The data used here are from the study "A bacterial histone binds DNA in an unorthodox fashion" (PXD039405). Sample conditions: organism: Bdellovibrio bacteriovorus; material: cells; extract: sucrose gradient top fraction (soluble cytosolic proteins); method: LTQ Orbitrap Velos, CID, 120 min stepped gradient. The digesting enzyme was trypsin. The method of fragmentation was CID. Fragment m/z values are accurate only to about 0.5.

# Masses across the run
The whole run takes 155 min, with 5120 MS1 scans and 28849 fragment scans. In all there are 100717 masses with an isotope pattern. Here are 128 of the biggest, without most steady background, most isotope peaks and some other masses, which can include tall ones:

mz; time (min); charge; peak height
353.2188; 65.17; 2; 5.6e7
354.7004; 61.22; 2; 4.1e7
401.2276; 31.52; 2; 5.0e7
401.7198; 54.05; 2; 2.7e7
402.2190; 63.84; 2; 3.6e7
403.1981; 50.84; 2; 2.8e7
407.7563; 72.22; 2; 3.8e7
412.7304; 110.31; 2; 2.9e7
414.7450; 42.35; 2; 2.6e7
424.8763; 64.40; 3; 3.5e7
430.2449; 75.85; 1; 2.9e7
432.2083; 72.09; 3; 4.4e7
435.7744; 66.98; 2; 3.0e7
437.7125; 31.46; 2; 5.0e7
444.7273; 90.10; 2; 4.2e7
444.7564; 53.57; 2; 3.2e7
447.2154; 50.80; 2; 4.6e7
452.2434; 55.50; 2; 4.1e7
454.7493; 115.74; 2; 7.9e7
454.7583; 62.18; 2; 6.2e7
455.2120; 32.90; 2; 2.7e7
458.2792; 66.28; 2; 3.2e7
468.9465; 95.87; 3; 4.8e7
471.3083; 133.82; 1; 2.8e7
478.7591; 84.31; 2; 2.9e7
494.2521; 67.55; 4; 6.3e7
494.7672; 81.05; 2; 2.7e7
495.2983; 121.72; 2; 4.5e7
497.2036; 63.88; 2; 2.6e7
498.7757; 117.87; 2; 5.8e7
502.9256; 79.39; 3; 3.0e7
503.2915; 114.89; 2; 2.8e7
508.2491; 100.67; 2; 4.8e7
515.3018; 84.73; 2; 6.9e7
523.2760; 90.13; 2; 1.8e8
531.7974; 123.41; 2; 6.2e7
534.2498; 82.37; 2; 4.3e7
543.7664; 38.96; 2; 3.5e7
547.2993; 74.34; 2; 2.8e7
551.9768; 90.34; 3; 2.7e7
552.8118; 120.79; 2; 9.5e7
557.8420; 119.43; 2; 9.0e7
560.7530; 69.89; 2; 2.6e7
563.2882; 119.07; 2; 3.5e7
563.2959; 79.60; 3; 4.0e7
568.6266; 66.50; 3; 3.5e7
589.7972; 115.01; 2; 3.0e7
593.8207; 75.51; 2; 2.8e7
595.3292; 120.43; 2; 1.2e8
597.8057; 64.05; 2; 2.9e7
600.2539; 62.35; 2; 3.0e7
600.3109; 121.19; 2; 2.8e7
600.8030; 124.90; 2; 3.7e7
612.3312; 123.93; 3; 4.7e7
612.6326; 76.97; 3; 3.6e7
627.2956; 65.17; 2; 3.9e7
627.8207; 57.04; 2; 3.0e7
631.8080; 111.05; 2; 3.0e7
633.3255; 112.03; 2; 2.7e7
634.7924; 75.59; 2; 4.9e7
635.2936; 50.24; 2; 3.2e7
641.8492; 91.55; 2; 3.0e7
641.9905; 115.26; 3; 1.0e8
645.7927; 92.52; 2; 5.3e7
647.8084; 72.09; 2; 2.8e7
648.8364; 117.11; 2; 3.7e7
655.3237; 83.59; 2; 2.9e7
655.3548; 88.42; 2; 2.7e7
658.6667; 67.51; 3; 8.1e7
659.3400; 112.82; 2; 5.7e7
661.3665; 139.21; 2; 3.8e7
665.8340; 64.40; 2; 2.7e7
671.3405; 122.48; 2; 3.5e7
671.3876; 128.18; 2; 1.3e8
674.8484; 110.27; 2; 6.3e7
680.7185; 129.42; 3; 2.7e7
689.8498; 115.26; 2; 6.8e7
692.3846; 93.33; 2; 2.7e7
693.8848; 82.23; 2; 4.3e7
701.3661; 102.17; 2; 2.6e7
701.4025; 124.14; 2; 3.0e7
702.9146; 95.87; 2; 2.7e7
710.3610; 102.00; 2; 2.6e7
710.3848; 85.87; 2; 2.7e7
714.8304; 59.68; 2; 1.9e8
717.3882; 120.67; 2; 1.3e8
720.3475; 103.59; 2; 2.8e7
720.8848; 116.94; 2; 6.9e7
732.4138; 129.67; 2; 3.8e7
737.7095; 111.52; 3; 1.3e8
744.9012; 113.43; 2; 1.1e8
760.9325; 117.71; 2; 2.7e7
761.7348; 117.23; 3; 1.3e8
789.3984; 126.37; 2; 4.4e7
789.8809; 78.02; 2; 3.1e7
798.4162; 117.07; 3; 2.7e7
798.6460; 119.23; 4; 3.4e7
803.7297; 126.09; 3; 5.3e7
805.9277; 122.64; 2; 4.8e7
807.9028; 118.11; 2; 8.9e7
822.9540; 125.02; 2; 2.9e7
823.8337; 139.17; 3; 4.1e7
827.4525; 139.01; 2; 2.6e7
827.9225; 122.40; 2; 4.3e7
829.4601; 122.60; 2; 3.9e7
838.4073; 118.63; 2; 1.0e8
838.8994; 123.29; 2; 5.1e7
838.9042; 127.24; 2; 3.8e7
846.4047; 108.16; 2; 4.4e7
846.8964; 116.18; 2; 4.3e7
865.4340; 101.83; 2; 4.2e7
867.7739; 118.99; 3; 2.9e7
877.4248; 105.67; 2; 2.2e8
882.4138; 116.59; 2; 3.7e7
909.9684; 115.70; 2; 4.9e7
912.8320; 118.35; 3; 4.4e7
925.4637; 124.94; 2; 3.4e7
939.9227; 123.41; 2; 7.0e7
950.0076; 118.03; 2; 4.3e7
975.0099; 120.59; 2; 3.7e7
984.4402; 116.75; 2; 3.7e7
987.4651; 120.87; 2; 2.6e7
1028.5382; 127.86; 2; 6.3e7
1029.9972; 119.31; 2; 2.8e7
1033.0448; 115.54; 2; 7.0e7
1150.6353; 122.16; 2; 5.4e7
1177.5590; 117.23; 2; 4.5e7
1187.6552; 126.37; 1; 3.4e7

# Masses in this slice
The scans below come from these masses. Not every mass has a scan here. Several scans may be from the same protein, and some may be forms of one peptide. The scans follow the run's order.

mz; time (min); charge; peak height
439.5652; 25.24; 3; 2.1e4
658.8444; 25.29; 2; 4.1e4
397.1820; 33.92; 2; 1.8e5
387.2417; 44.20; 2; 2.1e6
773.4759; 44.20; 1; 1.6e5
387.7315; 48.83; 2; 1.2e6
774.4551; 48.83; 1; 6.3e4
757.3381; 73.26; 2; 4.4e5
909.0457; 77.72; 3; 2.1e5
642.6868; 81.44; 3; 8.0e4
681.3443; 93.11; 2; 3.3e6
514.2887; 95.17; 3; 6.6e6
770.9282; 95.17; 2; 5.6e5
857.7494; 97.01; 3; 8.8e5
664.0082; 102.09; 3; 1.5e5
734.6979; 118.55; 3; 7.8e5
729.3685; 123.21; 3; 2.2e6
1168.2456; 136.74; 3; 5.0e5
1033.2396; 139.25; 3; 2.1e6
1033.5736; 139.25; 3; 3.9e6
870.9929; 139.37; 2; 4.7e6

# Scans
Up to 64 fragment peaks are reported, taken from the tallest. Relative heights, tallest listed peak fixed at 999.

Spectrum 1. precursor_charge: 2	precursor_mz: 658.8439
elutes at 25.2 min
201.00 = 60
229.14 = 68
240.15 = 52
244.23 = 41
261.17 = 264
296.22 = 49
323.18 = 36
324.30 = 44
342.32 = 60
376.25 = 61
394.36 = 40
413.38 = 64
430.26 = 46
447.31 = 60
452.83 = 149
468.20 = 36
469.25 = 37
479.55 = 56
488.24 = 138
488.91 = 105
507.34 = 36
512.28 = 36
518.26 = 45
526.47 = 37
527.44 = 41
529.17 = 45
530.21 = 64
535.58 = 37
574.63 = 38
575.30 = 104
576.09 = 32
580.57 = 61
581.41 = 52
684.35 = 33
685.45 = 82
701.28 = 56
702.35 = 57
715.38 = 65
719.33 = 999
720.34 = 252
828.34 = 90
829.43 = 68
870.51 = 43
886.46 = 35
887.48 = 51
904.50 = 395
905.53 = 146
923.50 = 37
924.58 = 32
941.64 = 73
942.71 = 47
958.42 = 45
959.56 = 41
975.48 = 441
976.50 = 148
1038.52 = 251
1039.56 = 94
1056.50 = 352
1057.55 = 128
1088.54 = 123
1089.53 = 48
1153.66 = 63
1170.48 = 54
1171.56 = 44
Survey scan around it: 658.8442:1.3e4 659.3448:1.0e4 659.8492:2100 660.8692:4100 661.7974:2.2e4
Hits:
1. EVIAK[Carbamidomethyl]SGGAADNK	good, 90%
From: Glutamyl-tRNA amidotransferase (Bd0240, Q6MR59)
Labelled peaks: {"229.14": "b2", "244.23": "y2-NH3", "261.17": "y2", "324.30": "b3-H2O", "342.32": "b3", "376.25": "y3", "413.38": "b4", "430.26": "y4-NH3", "447.31": "y4", "452.83": "y9^2+", "488.24": "y10^2+", "518.26": "y5", "575.30": "y6", "685.45": "b6", "701.28": "y8-H2O", "702.35": "y8-NH3", "719.33": "y8", "720.34": "y8 isotope", "870.51": "b9", "886.46": "y9-H2O", "887.48": "y9-NH3", "904.50": "y9", "905.53": "y9 isotope", "923.50": "b10-H2O", "941.64": "b10", "942.71": "b10 isotope", "958.42": "y10-NH3", "975.48": "y10", "976.50": "y10 isotope", "1038.52": "b11-H2O", "1056.50": "b11", "1057.55": "b11 isotope", "1088.54": "y11", "1089.53": "y11 isotope", "1153.66": "b12-NH3"}

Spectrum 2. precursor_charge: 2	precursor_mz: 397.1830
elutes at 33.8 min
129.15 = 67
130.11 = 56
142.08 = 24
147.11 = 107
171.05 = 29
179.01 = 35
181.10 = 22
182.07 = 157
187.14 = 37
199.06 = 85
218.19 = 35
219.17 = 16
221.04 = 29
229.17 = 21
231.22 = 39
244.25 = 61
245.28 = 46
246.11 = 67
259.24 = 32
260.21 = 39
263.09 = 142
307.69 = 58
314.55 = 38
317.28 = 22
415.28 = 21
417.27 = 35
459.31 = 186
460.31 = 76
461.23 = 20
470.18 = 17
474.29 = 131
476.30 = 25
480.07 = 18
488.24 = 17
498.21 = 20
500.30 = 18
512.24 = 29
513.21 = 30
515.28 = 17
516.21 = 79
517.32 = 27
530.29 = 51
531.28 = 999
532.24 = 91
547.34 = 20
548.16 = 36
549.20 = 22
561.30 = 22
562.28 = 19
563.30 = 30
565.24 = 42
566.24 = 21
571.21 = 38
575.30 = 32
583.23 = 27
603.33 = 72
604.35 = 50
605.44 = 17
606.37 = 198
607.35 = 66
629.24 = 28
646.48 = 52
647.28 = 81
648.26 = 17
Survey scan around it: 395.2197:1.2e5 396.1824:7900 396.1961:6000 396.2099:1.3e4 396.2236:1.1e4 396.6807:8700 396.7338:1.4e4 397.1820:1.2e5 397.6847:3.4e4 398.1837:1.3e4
Hits:
1. DM[Oxidation]GPVMK	firm, 99%
From: Glutamyl-tRNA amidotransferase (Bd0240, Q6MR59)
Labelled peaks: {"129.15": "y1-H2O", "147.11": "y1", "263.09": "b2", "474.29": "y4", "498.21": "b5-H2O", "516.21": "b5", "517.32": "b5 isotope", "531.28": "y5", "532.24": "y5 isotope", "629.24": "b6-H2O", "647.28": "b6", "648.26": "b6 isotope"}

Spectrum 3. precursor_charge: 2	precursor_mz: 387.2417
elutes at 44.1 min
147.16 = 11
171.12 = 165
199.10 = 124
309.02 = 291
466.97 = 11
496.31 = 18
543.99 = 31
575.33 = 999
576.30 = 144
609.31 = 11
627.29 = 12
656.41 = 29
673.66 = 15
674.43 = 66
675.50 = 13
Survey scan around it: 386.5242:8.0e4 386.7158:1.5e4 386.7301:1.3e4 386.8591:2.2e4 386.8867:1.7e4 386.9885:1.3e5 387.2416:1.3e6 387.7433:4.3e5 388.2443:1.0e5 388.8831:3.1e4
Hits:
1. VVSEVIK	firm, 98%
From: Glutamyl-tRNA amidotransferase (Bd0240, Q6MR59)
Labelled peaks: {"147.16": "y1", "171.12": "a2", "199.10": "b2", "496.31": "b5-H2O", "575.33": "y5", "576.30": "y5 isotope", "609.31": "b6-H2O", "656.41": "y6-H2O", "674.43": "y6", "675.50": "y6 isotope"}

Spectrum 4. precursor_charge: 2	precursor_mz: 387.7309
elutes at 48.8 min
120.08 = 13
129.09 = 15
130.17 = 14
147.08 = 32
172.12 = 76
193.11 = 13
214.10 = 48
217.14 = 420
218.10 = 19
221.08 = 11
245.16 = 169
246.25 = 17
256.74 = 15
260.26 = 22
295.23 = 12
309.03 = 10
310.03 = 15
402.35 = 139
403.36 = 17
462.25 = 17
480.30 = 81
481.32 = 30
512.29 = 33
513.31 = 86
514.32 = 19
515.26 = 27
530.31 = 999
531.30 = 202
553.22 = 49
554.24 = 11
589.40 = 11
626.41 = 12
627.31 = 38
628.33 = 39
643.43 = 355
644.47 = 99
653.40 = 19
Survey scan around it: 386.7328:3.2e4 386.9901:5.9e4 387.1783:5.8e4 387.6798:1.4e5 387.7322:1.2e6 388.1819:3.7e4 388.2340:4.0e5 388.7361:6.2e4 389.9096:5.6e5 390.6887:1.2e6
Hits:
1. MLQAAIK	firm, 99%
From: Glutamyl-tRNA amidotransferase (Bd0240, Q6MR59)
Labelled peaks: {"147.08": "y1", "217.14": "a2", "245.16": "b2", "260.26": "y2", "402.35": "y4", "403.36": "y4 isotope", "512.29": "y5-H2O", "513.31": "y5-NH3", "514.32": "y5-NH3 isotope", "515.26": "b5", "530.31": "y5", "531.30": "y5 isotope", "628.33": "b6", "643.43": "y6", "644.47": "y6 isotope"}

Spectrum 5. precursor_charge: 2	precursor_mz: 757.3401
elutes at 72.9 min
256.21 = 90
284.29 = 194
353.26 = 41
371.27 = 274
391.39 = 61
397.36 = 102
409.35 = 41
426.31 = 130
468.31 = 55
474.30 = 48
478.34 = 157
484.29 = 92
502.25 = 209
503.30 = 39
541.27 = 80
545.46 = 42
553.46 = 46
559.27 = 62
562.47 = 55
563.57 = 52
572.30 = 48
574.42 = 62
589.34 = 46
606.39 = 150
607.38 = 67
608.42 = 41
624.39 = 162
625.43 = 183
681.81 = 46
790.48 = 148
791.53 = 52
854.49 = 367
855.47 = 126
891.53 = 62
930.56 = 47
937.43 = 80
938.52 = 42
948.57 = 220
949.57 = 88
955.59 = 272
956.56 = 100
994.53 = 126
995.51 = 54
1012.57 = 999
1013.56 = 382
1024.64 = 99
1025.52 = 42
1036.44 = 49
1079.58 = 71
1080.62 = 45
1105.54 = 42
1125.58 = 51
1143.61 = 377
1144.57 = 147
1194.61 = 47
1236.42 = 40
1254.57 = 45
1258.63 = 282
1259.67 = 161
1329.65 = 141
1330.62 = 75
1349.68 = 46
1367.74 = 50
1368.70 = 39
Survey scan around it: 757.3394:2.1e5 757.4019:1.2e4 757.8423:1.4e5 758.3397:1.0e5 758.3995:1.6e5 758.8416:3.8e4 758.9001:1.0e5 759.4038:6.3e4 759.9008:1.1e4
Hits:
1. SPADMGTTM[Oxidation]QSMLK	firm, 99%
From: Succinate--CoA ligase [ADP-forming] subunit alpha (sucD, Q6MGW0)
Labelled peaks: {"256.21": "b3", "353.26": "b4-H2O", "371.27": "b4", "391.39": "y3", "474.30": "a5", "478.34": "y4", "484.29": "b5-H2O", "502.25": "b5", "503.30": "b5 isotope", "541.27": "b6-H2O", "559.27": "b6", "572.30": "y10^2+", "589.34": "y5-NH3", "606.39": "y5", "607.38": "y5 isotope", "854.49": "y7", "855.47": "y7 isotope", "937.43": "y8-H2O", "955.59": "y8", "956.56": "y8 isotope", "994.53": "y9-H2O", "1012.57": "y9", "1013.56": "y9 isotope", "1036.44": "b10", "1105.54": "b11-H2O", "1125.58": "y10-H2O", "1143.61": "y10", "1144.57": "y10 isotope", "1254.57": "b12", "1258.63": "y11", "1259.67": "y11 isotope", "1329.65": "y12", "1330.62": "y12 isotope", "1349.68": "b13-H2O", "1367.74": "b13", "1368.70": "b13 isotope"}

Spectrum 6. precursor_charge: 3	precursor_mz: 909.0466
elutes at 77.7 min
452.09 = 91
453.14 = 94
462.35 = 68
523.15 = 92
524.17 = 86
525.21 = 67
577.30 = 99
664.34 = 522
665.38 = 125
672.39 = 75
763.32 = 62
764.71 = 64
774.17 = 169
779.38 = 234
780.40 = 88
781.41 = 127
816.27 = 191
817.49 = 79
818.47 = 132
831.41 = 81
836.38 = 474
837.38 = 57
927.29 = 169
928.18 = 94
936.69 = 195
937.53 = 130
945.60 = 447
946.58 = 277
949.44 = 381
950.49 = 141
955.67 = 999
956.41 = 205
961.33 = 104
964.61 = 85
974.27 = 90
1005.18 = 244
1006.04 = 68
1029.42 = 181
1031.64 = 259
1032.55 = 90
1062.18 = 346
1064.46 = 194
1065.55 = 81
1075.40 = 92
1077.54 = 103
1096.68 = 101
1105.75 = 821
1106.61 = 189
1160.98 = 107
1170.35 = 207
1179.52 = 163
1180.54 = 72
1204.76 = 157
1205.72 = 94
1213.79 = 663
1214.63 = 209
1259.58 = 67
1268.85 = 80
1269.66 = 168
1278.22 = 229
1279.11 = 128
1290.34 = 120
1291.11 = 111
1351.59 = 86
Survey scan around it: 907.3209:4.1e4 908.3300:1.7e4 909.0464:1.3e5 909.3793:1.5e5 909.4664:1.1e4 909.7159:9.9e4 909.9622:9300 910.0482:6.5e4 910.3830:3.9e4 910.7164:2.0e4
Hits:
1. GLESESNVGRDDDGDDDLGDSDDTVK	firm, 99%
From: Lipoprotein (Bd3719, Q6MH42)
Labelled peaks: {"462.35": "y4", "577.30": "y5", "664.34": "y6", "665.38": "y6 isotope", "764.71": "b15-H2O^2+", "774.17": "b15^2+", "779.38": "y7", "780.40": "y7 isotope", "816.27": "b8", "831.41": "b16^2+", "836.38": "y8", "837.38": "y8 isotope", "945.60": "b18^2+", "949.44": "y9", "950.49": "y9 isotope", "955.67": "y18^2+", "1005.18": "y19^2+", "1029.42": "b10", "1031.64": "b20^2+", "1062.18": "y20^2+", "1064.46": "y10", "1065.55": "y10 isotope", "1075.40": "b21^2+", "1105.75": "y21^2+", "1179.52": "y11", "1180.54": "y11 isotope", "1213.79": "y23^2+", "1259.58": "b12", "1278.22": "y24^2+", "1290.34": "b25^2+", "1351.59": "y13"}

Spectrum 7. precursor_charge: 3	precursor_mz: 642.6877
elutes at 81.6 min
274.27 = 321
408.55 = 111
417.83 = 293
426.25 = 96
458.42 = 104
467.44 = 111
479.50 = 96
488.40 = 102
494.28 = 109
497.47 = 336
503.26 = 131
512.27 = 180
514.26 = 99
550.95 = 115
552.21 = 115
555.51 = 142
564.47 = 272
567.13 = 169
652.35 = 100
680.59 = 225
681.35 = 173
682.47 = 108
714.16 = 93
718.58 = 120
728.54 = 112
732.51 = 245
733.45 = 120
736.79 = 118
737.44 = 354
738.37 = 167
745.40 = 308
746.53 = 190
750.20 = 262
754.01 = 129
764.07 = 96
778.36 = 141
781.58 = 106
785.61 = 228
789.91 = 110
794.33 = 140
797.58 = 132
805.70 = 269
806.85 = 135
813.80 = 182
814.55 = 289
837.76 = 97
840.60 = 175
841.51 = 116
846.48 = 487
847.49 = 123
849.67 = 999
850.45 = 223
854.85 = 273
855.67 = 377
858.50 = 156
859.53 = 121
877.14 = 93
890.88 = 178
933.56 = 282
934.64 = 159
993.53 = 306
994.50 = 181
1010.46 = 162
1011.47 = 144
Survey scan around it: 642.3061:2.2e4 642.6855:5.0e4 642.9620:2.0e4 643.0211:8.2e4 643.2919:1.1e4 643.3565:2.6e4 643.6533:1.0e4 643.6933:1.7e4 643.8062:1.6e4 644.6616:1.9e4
Hits:
1. GGTTHIGLPVFNTVK[Carbamidomethyl]EAK	fair, 65%
2. GGTTHIGLPVFNTVKE[Carbamidomethyl]AK	speculative, 5%
From: Succinate--CoA ligase [ADP-forming] subunit alpha (sucD, Q6MGW0), if the peptide is right
Labelled peaks for the leading candidate: {"417.83": "b9^2+", "426.25": "a5", "467.44": "b10^2+", "497.47": "y8^2+", "680.59": "y12^2+", "732.51": "y6", "733.45": "y6 isotope", "737.44": "b8", "738.37": "b8 isotope", "805.70": "y14^2+", "846.48": "y7", "847.49": "y7 isotope", "933.56": "b10", "934.64": "b10 isotope", "993.53": "y8", "994.50": "y8 isotope"}

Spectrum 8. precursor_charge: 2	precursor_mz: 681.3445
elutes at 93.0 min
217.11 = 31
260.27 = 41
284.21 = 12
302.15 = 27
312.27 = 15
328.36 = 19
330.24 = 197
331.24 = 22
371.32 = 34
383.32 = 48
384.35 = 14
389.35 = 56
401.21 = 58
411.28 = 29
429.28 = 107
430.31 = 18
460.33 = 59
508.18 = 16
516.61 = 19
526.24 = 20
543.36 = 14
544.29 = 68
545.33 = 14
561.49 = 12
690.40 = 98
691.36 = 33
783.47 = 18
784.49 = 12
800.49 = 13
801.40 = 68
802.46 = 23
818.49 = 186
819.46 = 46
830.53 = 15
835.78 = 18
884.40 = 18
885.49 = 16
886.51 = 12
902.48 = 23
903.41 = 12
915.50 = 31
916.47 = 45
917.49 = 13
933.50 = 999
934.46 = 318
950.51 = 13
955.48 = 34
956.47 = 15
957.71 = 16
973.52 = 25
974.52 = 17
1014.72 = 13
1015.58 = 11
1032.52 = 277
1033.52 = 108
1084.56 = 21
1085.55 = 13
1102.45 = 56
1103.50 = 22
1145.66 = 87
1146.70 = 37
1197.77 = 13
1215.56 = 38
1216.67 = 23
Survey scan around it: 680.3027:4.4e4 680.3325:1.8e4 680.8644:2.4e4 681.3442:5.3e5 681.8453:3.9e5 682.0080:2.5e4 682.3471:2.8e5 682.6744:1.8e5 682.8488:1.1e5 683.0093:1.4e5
Hits:
1. TDLVDQETAELK	firm, 99%
From: Glutamyl-tRNA amidotransferase (Bd0240, Q6MR59)
Labelled peaks: {"217.11": "b2", "260.27": "y2", "302.15": "a3", "330.24": "b3", "371.32": "y3-H2O", "389.35": "y3", "411.28": "b4-H2O", "429.28": "b4", "430.31": "b4 isotope", "460.33": "y4", "526.24": "b5-H2O", "690.40": "y6", "691.36": "y6 isotope", "818.49": "y7", "819.46": "y7 isotope", "902.48": "b8", "903.41": "b8 isotope", "915.50": "y8-H2O", "916.47": "y8-NH3", "917.49": "y8-NH3 isotope", "933.50": "y8", "934.46": "y8 isotope", "955.48": "b9-H2O", "973.52": "b9", "974.52": "b9 isotope", "1032.52": "y9", "1033.52": "y9 isotope", "1084.56": "b10-H2O", "1102.45": "b10", "1103.50": "b10 isotope", "1145.66": "y10", "1146.70": "y10 isotope", "1215.56": "b11", "1216.67": "b11 isotope"}

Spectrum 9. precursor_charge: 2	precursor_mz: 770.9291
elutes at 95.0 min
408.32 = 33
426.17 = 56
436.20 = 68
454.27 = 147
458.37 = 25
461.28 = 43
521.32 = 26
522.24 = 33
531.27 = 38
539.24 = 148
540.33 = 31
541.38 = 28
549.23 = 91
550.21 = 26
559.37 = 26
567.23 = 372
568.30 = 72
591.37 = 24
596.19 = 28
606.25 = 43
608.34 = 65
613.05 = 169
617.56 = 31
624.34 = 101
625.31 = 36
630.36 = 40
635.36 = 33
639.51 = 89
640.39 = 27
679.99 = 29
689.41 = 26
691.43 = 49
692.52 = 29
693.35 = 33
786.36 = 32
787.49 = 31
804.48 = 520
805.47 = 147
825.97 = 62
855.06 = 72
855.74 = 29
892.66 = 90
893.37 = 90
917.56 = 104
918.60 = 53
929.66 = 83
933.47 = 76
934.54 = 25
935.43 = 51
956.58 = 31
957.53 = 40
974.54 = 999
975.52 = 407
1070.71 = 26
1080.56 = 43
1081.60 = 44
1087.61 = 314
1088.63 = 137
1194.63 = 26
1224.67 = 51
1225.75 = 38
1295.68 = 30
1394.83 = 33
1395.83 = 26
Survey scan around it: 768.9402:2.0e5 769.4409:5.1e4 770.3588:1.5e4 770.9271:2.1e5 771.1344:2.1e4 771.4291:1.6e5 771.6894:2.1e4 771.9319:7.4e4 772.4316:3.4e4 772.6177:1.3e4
Hits:
1. GGTTHIGLPVFNTVK	firm, 99%
From: Succinate--CoA ligase [ADP-forming] subunit alpha (sucD, Q6MGW0)
Labelled peaks: {"426.17": "a5", "436.20": "b5-H2O", "454.27": "b5", "461.28": "y4", "539.24": "a6", "549.23": "b6-H2O", "550.21": "b6-H2O isotope", "567.23": "b6", "568.30": "b6 isotope", "591.37": "y5-NH3", "606.25": "b7-H2O", "608.34": "y5", "613.05": "y11^2+", "624.34": "b7", "625.31": "b7 isotope", "639.51": "b13-H2O^2+", "689.41": "y6-H2O", "786.36": "y7-H2O", "804.48": "y7", "805.47": "y7 isotope", "917.56": "y8", "918.60": "y8 isotope", "933.47": "b10", "934.54": "b10 isotope", "956.58": "y9-H2O", "957.53": "y9-NH3", "974.54": "y9", "975.52": "y9 isotope", "1070.71": "y10-NH3", "1080.56": "b11", "1087.61": "y10", "1088.63": "y10 isotope", "1194.63": "b12", "1224.67": "y11", "1225.75": "y11 isotope", "1295.68": "b13", "1394.83": "b14", "1395.83": "b14 isotope"}

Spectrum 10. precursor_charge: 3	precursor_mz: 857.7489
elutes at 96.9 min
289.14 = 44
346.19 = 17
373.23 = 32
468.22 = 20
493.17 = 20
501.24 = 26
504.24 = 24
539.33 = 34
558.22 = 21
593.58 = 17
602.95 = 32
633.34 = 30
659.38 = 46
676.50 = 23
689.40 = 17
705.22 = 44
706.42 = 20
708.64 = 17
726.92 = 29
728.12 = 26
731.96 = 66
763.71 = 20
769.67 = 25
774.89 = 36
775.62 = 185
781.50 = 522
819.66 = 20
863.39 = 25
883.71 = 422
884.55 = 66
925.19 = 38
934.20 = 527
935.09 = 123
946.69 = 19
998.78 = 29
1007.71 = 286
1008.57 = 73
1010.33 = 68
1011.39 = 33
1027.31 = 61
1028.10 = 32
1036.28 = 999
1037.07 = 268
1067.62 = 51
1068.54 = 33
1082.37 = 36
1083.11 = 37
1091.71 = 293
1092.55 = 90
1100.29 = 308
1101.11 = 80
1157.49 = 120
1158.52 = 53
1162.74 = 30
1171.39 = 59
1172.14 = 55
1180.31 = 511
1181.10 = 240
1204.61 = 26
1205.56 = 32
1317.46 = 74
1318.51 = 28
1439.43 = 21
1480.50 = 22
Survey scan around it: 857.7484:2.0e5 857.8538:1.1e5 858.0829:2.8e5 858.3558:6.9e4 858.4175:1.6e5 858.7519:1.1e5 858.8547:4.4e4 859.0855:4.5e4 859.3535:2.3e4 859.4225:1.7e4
Hits:
1. VIC[Carbamidomethyl]QGFTGAQGTFHSEQALAYGTK	fair, 70%
2. VIC[Carbamidomethyl]QGFTGAQGTFHSEQAIAYGTK	speculative, 30%
From: Succinate--CoA ligase [ADP-forming] subunit alpha (sucD, Q6MGW0)
Labelled peaks for the leading candidate: {"373.23": "b3", "468.22": "y4", "501.24": "b4", "539.33": "y5", "558.22": "b5", "676.50": "y12^2+", "726.92": "y13^2+", "863.39": "b8", "883.71": "y17^2+", "934.20": "y18^2+", "1007.71": "y19^2+", "1036.28": "y20^2+", "1067.62": "y10", "1068.54": "y10 isotope", "1100.29": "y21^2+", "1162.74": "b22^2+", "1180.31": "y22^2+", "1204.61": "y11"}

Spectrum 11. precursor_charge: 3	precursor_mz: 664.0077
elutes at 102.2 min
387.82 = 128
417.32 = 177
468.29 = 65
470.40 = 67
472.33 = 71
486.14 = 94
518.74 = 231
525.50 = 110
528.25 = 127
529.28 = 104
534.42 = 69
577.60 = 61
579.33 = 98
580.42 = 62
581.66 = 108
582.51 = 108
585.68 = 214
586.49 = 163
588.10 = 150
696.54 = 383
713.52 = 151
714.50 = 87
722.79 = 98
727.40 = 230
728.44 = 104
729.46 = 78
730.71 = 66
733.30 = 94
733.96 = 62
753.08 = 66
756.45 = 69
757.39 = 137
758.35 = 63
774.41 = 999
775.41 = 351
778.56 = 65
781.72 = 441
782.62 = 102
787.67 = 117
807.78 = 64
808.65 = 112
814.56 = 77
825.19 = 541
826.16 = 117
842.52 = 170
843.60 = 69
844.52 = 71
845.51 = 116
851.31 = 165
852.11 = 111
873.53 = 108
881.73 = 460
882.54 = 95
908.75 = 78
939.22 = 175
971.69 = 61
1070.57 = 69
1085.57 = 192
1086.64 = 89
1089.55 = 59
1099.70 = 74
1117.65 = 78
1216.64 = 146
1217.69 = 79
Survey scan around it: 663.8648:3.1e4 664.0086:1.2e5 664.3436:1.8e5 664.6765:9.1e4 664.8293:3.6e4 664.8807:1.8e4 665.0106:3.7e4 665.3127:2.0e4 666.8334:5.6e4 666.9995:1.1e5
Hits:
1. KIDLSGISSDTVIDEQNR	firm, 99%
From: Lipoprotein (Bd3719, Q6MH42)
Labelled peaks: {"387.82": "y6^2+", "417.32": "y3", "470.40": "b4", "528.25": "y4-H2O", "722.79": "b14^2+", "727.40": "b7", "728.44": "b7 isotope", "756.45": "y6-H2O", "757.39": "y6-NH3", "758.35": "y6-NH3 isotope", "774.41": "y6", "775.41": "y6 isotope", "778.56": "b15-H2O^2+", "787.67": "b15^2+", "814.56": "b8", "842.52": "b16-H2O^2+", "851.31": "b16^2+", "873.53": "y7", "908.75": "b17^2+", "1089.55": "y9", "1117.65": "b11", "1216.64": "b12", "1217.69": "b12 isotope"}

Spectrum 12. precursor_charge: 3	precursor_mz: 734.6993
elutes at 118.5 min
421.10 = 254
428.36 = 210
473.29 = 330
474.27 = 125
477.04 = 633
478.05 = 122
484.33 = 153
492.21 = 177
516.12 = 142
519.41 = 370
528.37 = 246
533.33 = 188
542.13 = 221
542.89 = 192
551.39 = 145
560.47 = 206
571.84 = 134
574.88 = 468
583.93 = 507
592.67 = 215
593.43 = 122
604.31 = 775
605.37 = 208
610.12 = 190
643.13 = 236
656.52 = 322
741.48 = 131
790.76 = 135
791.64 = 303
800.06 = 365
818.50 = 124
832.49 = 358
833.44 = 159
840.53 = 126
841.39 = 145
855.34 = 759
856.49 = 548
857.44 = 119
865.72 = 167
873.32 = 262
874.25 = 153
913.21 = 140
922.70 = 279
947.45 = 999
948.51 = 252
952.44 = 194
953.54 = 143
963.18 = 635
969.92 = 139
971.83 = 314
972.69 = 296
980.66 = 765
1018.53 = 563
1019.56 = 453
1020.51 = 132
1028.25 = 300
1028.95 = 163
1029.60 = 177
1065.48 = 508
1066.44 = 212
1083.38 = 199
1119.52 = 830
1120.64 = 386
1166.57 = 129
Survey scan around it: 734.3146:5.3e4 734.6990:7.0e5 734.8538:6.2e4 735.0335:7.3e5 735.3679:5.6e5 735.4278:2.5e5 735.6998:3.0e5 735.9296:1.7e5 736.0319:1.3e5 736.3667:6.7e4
Hits:
1. EIDM[Oxidation]RPDPITADEVMNVIK	firm, 99%
From: Glutamyl-tRNA amidotransferase (Bd0240, Q6MR59)
Labelled peaks: {"473.29": "y4", "474.27": "y4 isotope", "533.33": "b9-H2O^2+", "560.47": "y10^2+", "583.93": "b10-H2O^2+", "592.67": "b10^2+", "604.31": "y5", "605.37": "y5 isotope", "741.48": "b13-H2O^2+", "800.06": "b14^2+", "832.49": "y7", "833.44": "y7 isotope", "855.34": "b7-H2O", "873.32": "b7", "874.25": "b7 isotope", "922.70": "b16^2+ or y16^2+", "947.45": "y8", "948.51": "y8 isotope", "952.44": "b8-H2O", "953.54": "b8-H2O isotope", "971.83": "b17^2+", "980.66": "y17^2+", "1018.53": "y9", "1019.56": "y9 isotope", "1119.52": "y10", "1120.64": "y10 isotope", "1166.57": "b10-H2O"}

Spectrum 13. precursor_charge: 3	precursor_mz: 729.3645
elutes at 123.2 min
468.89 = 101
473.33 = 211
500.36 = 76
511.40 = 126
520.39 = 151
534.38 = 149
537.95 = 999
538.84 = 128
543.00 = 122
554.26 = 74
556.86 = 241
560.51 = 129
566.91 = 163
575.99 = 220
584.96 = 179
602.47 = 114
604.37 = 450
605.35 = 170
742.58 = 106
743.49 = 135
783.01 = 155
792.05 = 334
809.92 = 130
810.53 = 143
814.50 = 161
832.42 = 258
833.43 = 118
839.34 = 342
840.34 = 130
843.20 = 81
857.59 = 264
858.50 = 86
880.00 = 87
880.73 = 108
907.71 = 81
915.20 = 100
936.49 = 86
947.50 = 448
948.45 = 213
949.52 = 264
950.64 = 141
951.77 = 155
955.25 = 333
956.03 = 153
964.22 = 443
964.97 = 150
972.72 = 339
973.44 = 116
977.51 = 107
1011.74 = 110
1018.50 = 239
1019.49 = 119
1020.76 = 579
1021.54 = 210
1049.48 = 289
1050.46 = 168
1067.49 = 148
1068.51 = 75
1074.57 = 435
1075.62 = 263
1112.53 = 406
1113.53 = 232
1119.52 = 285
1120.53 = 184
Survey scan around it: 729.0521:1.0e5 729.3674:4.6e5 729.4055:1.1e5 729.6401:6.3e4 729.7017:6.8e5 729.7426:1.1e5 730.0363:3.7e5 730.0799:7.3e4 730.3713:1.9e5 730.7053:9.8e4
Compared with scan 12, the neutral mass is about 16.00 Da lighter. Recurring here: scan 12's y4, y5, y7, y8, y9, y10 and y10^2+. Moved by the same mass, divided by the ion's charge: that scan's b10^2+ to 584.96, b14^2+ to 792.05, b17^2+ to 964.22, y17^2+ to 972.72.
Hits:
1. EIDMRPDPITADEVMNVIK	firm, 99%
From: Glutamyl-tRNA amidotransferase (Bd0240, Q6MR59)
Labelled peaks: {"473.33": "y4", "534.38": "b9^2+", "560.51": "y10^2+", "584.96": "b10^2+", "604.37": "y5", "605.35": "y5 isotope", "742.58": "b13^2+", "792.05": "b14^2+", "814.50": "y7-H2O", "832.42": "y7", "833.43": "y7 isotope", "839.34": "b7-H2O", "857.59": "b15^2+", "915.20": "y16^2+", "947.50": "y8", "948.45": "y8 isotope", "964.22": "b17^2+", "972.72": "y17^2+", "1018.50": "y9", "1019.49": "y9 isotope", "1020.76": "b18^2+", "1049.48": "b9-H2O", "1050.46": "b9-H2O isotope", "1067.49": "b9", "1068.51": "b9 isotope", "1119.52": "y10", "1120.53": "y10 isotope"}

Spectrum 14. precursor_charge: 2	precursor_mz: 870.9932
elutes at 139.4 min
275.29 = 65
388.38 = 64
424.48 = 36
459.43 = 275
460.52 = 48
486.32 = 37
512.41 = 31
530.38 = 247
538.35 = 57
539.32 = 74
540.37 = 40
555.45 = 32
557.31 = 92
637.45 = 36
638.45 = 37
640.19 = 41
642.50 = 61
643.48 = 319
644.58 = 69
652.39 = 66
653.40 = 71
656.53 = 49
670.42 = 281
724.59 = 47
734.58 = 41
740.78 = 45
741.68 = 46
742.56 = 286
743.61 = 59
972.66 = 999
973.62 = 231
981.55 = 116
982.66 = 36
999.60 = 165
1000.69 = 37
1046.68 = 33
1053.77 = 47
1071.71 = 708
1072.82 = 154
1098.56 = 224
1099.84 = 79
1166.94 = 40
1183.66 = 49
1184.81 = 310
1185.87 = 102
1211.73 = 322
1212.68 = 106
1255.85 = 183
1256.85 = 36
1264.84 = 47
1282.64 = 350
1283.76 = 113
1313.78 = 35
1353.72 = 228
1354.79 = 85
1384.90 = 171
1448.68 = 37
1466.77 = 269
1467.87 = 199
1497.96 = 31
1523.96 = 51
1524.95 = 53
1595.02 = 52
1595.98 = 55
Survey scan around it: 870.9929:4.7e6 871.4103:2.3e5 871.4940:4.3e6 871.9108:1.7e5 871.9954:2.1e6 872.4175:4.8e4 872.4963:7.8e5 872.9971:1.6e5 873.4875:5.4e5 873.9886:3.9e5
Hits:
1. DQIEALVTEVIAALGAK	firm, 99%
From: Glutamyl-tRNA amidotransferase (Bd0240, Q6MR59)
Labelled peaks: {"275.29": "y3", "388.38": "y4", "459.43": "y5", "460.52": "y5 isotope", "486.32": "b4", "512.41": "y6-H2O", "530.38": "y6", "539.32": "b5-H2O", "557.31": "b5", "642.50": "a6", "643.48": "y7", "644.58": "y7 isotope", "652.39": "b6-H2O", "653.40": "b6-NH3", "670.42": "b6", "724.59": "y8-H2O", "742.56": "y8", "743.61": "y8 isotope", "972.66": "y10", "973.62": "y10 isotope", "981.55": "b9-H2O", "999.60": "b9", "1000.69": "b9 isotope", "1053.77": "y11-H2O", "1071.71": "y11", "1072.82": "y11 isotope", "1098.56": "b10", "1183.66": "a11", "1184.81": "y12", "1185.87": "y12 isotope", "1211.73": "b11", "1212.68": "b11 isotope", "1255.85": "y13", "1256.85": "y13 isotope", "1264.84": "b12-H2O", "1282.64": "b12", "1283.76": "b12 isotope", "1353.72": "b13", "1354.79": "b13 isotope", "1384.90": "y14", "1466.77": "b14", "1467.87": "b14 isotope", "1497.96": "y15", "1523.96": "b15", "1524.95": "b15 isotope", "1595.02": "b16", "1595.98": "b16 isotope"}

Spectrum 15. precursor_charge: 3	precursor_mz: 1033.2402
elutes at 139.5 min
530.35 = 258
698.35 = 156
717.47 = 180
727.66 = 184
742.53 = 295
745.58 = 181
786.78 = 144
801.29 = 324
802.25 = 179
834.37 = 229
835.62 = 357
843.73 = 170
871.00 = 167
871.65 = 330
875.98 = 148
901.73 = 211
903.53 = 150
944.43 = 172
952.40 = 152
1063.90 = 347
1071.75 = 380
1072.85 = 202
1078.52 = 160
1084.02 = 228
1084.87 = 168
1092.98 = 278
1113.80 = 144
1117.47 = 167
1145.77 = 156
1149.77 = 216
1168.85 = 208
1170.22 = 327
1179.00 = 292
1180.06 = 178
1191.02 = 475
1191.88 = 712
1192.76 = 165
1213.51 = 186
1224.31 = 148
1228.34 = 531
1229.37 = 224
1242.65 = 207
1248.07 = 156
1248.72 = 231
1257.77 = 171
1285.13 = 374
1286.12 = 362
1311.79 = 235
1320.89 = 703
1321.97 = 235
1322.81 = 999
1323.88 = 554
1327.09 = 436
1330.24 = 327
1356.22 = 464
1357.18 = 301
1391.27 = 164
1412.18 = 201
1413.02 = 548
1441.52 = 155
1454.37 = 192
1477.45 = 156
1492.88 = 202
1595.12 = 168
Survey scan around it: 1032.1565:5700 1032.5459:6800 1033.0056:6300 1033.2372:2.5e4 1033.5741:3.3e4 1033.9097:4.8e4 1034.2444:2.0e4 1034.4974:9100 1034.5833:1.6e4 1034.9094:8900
Compared with scan 14, the neutral mass is about 1356.73 Da heavier. Recurring here: that scan's y6, y8 and y11.
Hits:
1. VLEVYLPAQMGRDQIEALVTEVIAALGAK	good, 90%
From: Glutamyl-tRNA amidotransferase (Bd0240, Q6MR59)
Labelled peaks: {"530.35": "y6", "717.47": "b6", "742.53": "y8", "801.29": "b14^2+", "871.00": "y17^2+", "871.65": "y9", "1063.90": "b19^2+", "1071.75": "y11", "1072.85": "y11 isotope", "1179.00": "b21^2+", "1191.02": "y23^2+", "1228.34": "b22^2+", "1248.07": "y24^2+", "1285.13": "b23^2+", "1356.22": "b25^2+"}

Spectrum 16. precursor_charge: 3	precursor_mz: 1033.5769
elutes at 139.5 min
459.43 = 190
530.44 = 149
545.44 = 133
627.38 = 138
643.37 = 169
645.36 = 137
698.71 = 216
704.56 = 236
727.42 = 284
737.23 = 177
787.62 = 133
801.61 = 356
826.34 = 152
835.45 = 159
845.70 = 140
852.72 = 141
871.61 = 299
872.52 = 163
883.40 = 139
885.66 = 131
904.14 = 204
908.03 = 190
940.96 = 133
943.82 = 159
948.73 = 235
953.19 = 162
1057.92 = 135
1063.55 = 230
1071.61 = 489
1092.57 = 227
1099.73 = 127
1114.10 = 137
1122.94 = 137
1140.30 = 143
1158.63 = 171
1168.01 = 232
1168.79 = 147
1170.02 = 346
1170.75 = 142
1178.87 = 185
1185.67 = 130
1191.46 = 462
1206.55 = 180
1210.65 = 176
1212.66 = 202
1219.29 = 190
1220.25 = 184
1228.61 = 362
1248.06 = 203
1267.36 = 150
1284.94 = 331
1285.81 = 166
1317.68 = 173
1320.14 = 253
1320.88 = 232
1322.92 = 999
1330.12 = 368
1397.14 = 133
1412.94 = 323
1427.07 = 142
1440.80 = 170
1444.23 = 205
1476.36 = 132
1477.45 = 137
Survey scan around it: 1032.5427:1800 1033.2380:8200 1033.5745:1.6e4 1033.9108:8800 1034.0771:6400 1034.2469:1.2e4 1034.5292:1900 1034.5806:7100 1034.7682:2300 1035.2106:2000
Hits:
1. VLEVYLPAQMGRDQIEALVTEVIAALGAK at M+1	good, 85%
From: Glutamyl-tRNA amidotransferase (Bd0240, Q6MR59)
Labelled peaks: {"459.43": "y5", "530.44": "y6", "643.37": "y7", "737.23": "b13^2+", "871.61": "y9", "872.52": "y9 isotope", "885.66": "b8", "1063.55": "b19^2+", "1071.61": "y11", "1114.10": "b20^2+", "1178.87": "b21^2+", "1191.46": "y23^2+", "1219.29": "b22-H2O^2+", "1228.61": "b22^2+", "1248.06": "y24^2+", "1284.94": "b23^2+", "1440.80": "b27^2+", "1476.36": "b28^2+"}

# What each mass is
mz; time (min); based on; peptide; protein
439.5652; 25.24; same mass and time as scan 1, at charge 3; EVIAK[Carbamidomethyl]SGGAADNK; Glutamyl-tRNA amidotransferase (Q6MR59)
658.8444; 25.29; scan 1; EVIAK[Carbamidomethyl]SGGAADNK; Glutamyl-tRNA amidotransferase (Q6MR59)
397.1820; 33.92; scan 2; DM[Oxidation]GPVMK; Glutamyl-tRNA amidotransferase (Q6MR59)
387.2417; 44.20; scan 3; VVSEVIK; Glutamyl-tRNA amidotransferase (Q6MR59)
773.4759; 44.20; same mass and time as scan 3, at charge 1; VVSEVIK; Glutamyl-tRNA amidotransferase (Q6MR59)
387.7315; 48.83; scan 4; MLQAAIK; Glutamyl-tRNA amidotransferase (Q6MR59)
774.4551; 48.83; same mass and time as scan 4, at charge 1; MLQAAIK; Glutamyl-tRNA amidotransferase (Q6MR59)
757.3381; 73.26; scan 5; SPADMGTTM[Oxidation]QSMLK; sucD
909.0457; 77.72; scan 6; GLESESNVGRDDDGDDDLGDSDDTVK; Lipoprotein (Q6MH42)
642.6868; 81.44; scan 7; GGTTHIGLPVFNTVK[Carbamidomethyl]EAK (uncertain); sucD, if the peptide is right
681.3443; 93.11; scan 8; TDLVDQETAELK; Glutamyl-tRNA amidotransferase (Q6MR59)
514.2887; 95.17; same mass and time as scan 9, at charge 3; GGTTHIGLPVFNTVK; sucD
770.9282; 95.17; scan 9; GGTTHIGLPVFNTVK; sucD
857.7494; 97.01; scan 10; VIC[Carbamidomethyl]QGFTGAQGTFHSEQALAYGTK (I or L uncertain); sucD
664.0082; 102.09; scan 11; KIDLSGISSDTVIDEQNR; Lipoprotein (Q6MH42)
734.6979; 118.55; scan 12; EIDM[Oxidation]RPDPITADEVMNVIK; Glutamyl-tRNA amidotransferase (Q6MR59)
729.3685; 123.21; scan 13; EIDMRPDPITADEVMNVIK; Glutamyl-tRNA amidotransferase (Q6MR59)
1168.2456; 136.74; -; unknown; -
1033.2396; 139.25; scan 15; VLEVYLPAQMGRDQIEALVTEVIAALGAK; Glutamyl-tRNA amidotransferase (Q6MR59)
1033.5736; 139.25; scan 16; VLEVYLPAQMGRDQIEALVTEVIAALGAK at M+1; Glutamyl-tRNA amidotransferase (Q6MR59)
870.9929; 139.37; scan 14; DQIEALVTEVIAALGAK; Glutamyl-tRNA amidotransferase (Q6MR59)

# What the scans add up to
- Scans 1, 2, 3, 4, 8, 12, 13, 14, 15 and 16: 8 peptides of Glutamyl-tRNA amidotransferase (Bd0240, Q6MR59). These scans cover residues 28-34, 37-55, 74-114 and 118-144 of its 148 residues.
- Scans 5, 9 and 10: 3 peptides of Succinate--CoA ligase [ADP-forming] subunit alpha (sucD, Q6MGW0). These scans cover residues 11-34, 44-58 and 276-289 of its 290 residues. Scan 7 may belong here too.
- Scans 6 and 11: 2 peptides of Lipoprotein (Bd3719, Q6MH42). These scans cover residues 214-231 and 255-280 of its 280 residues.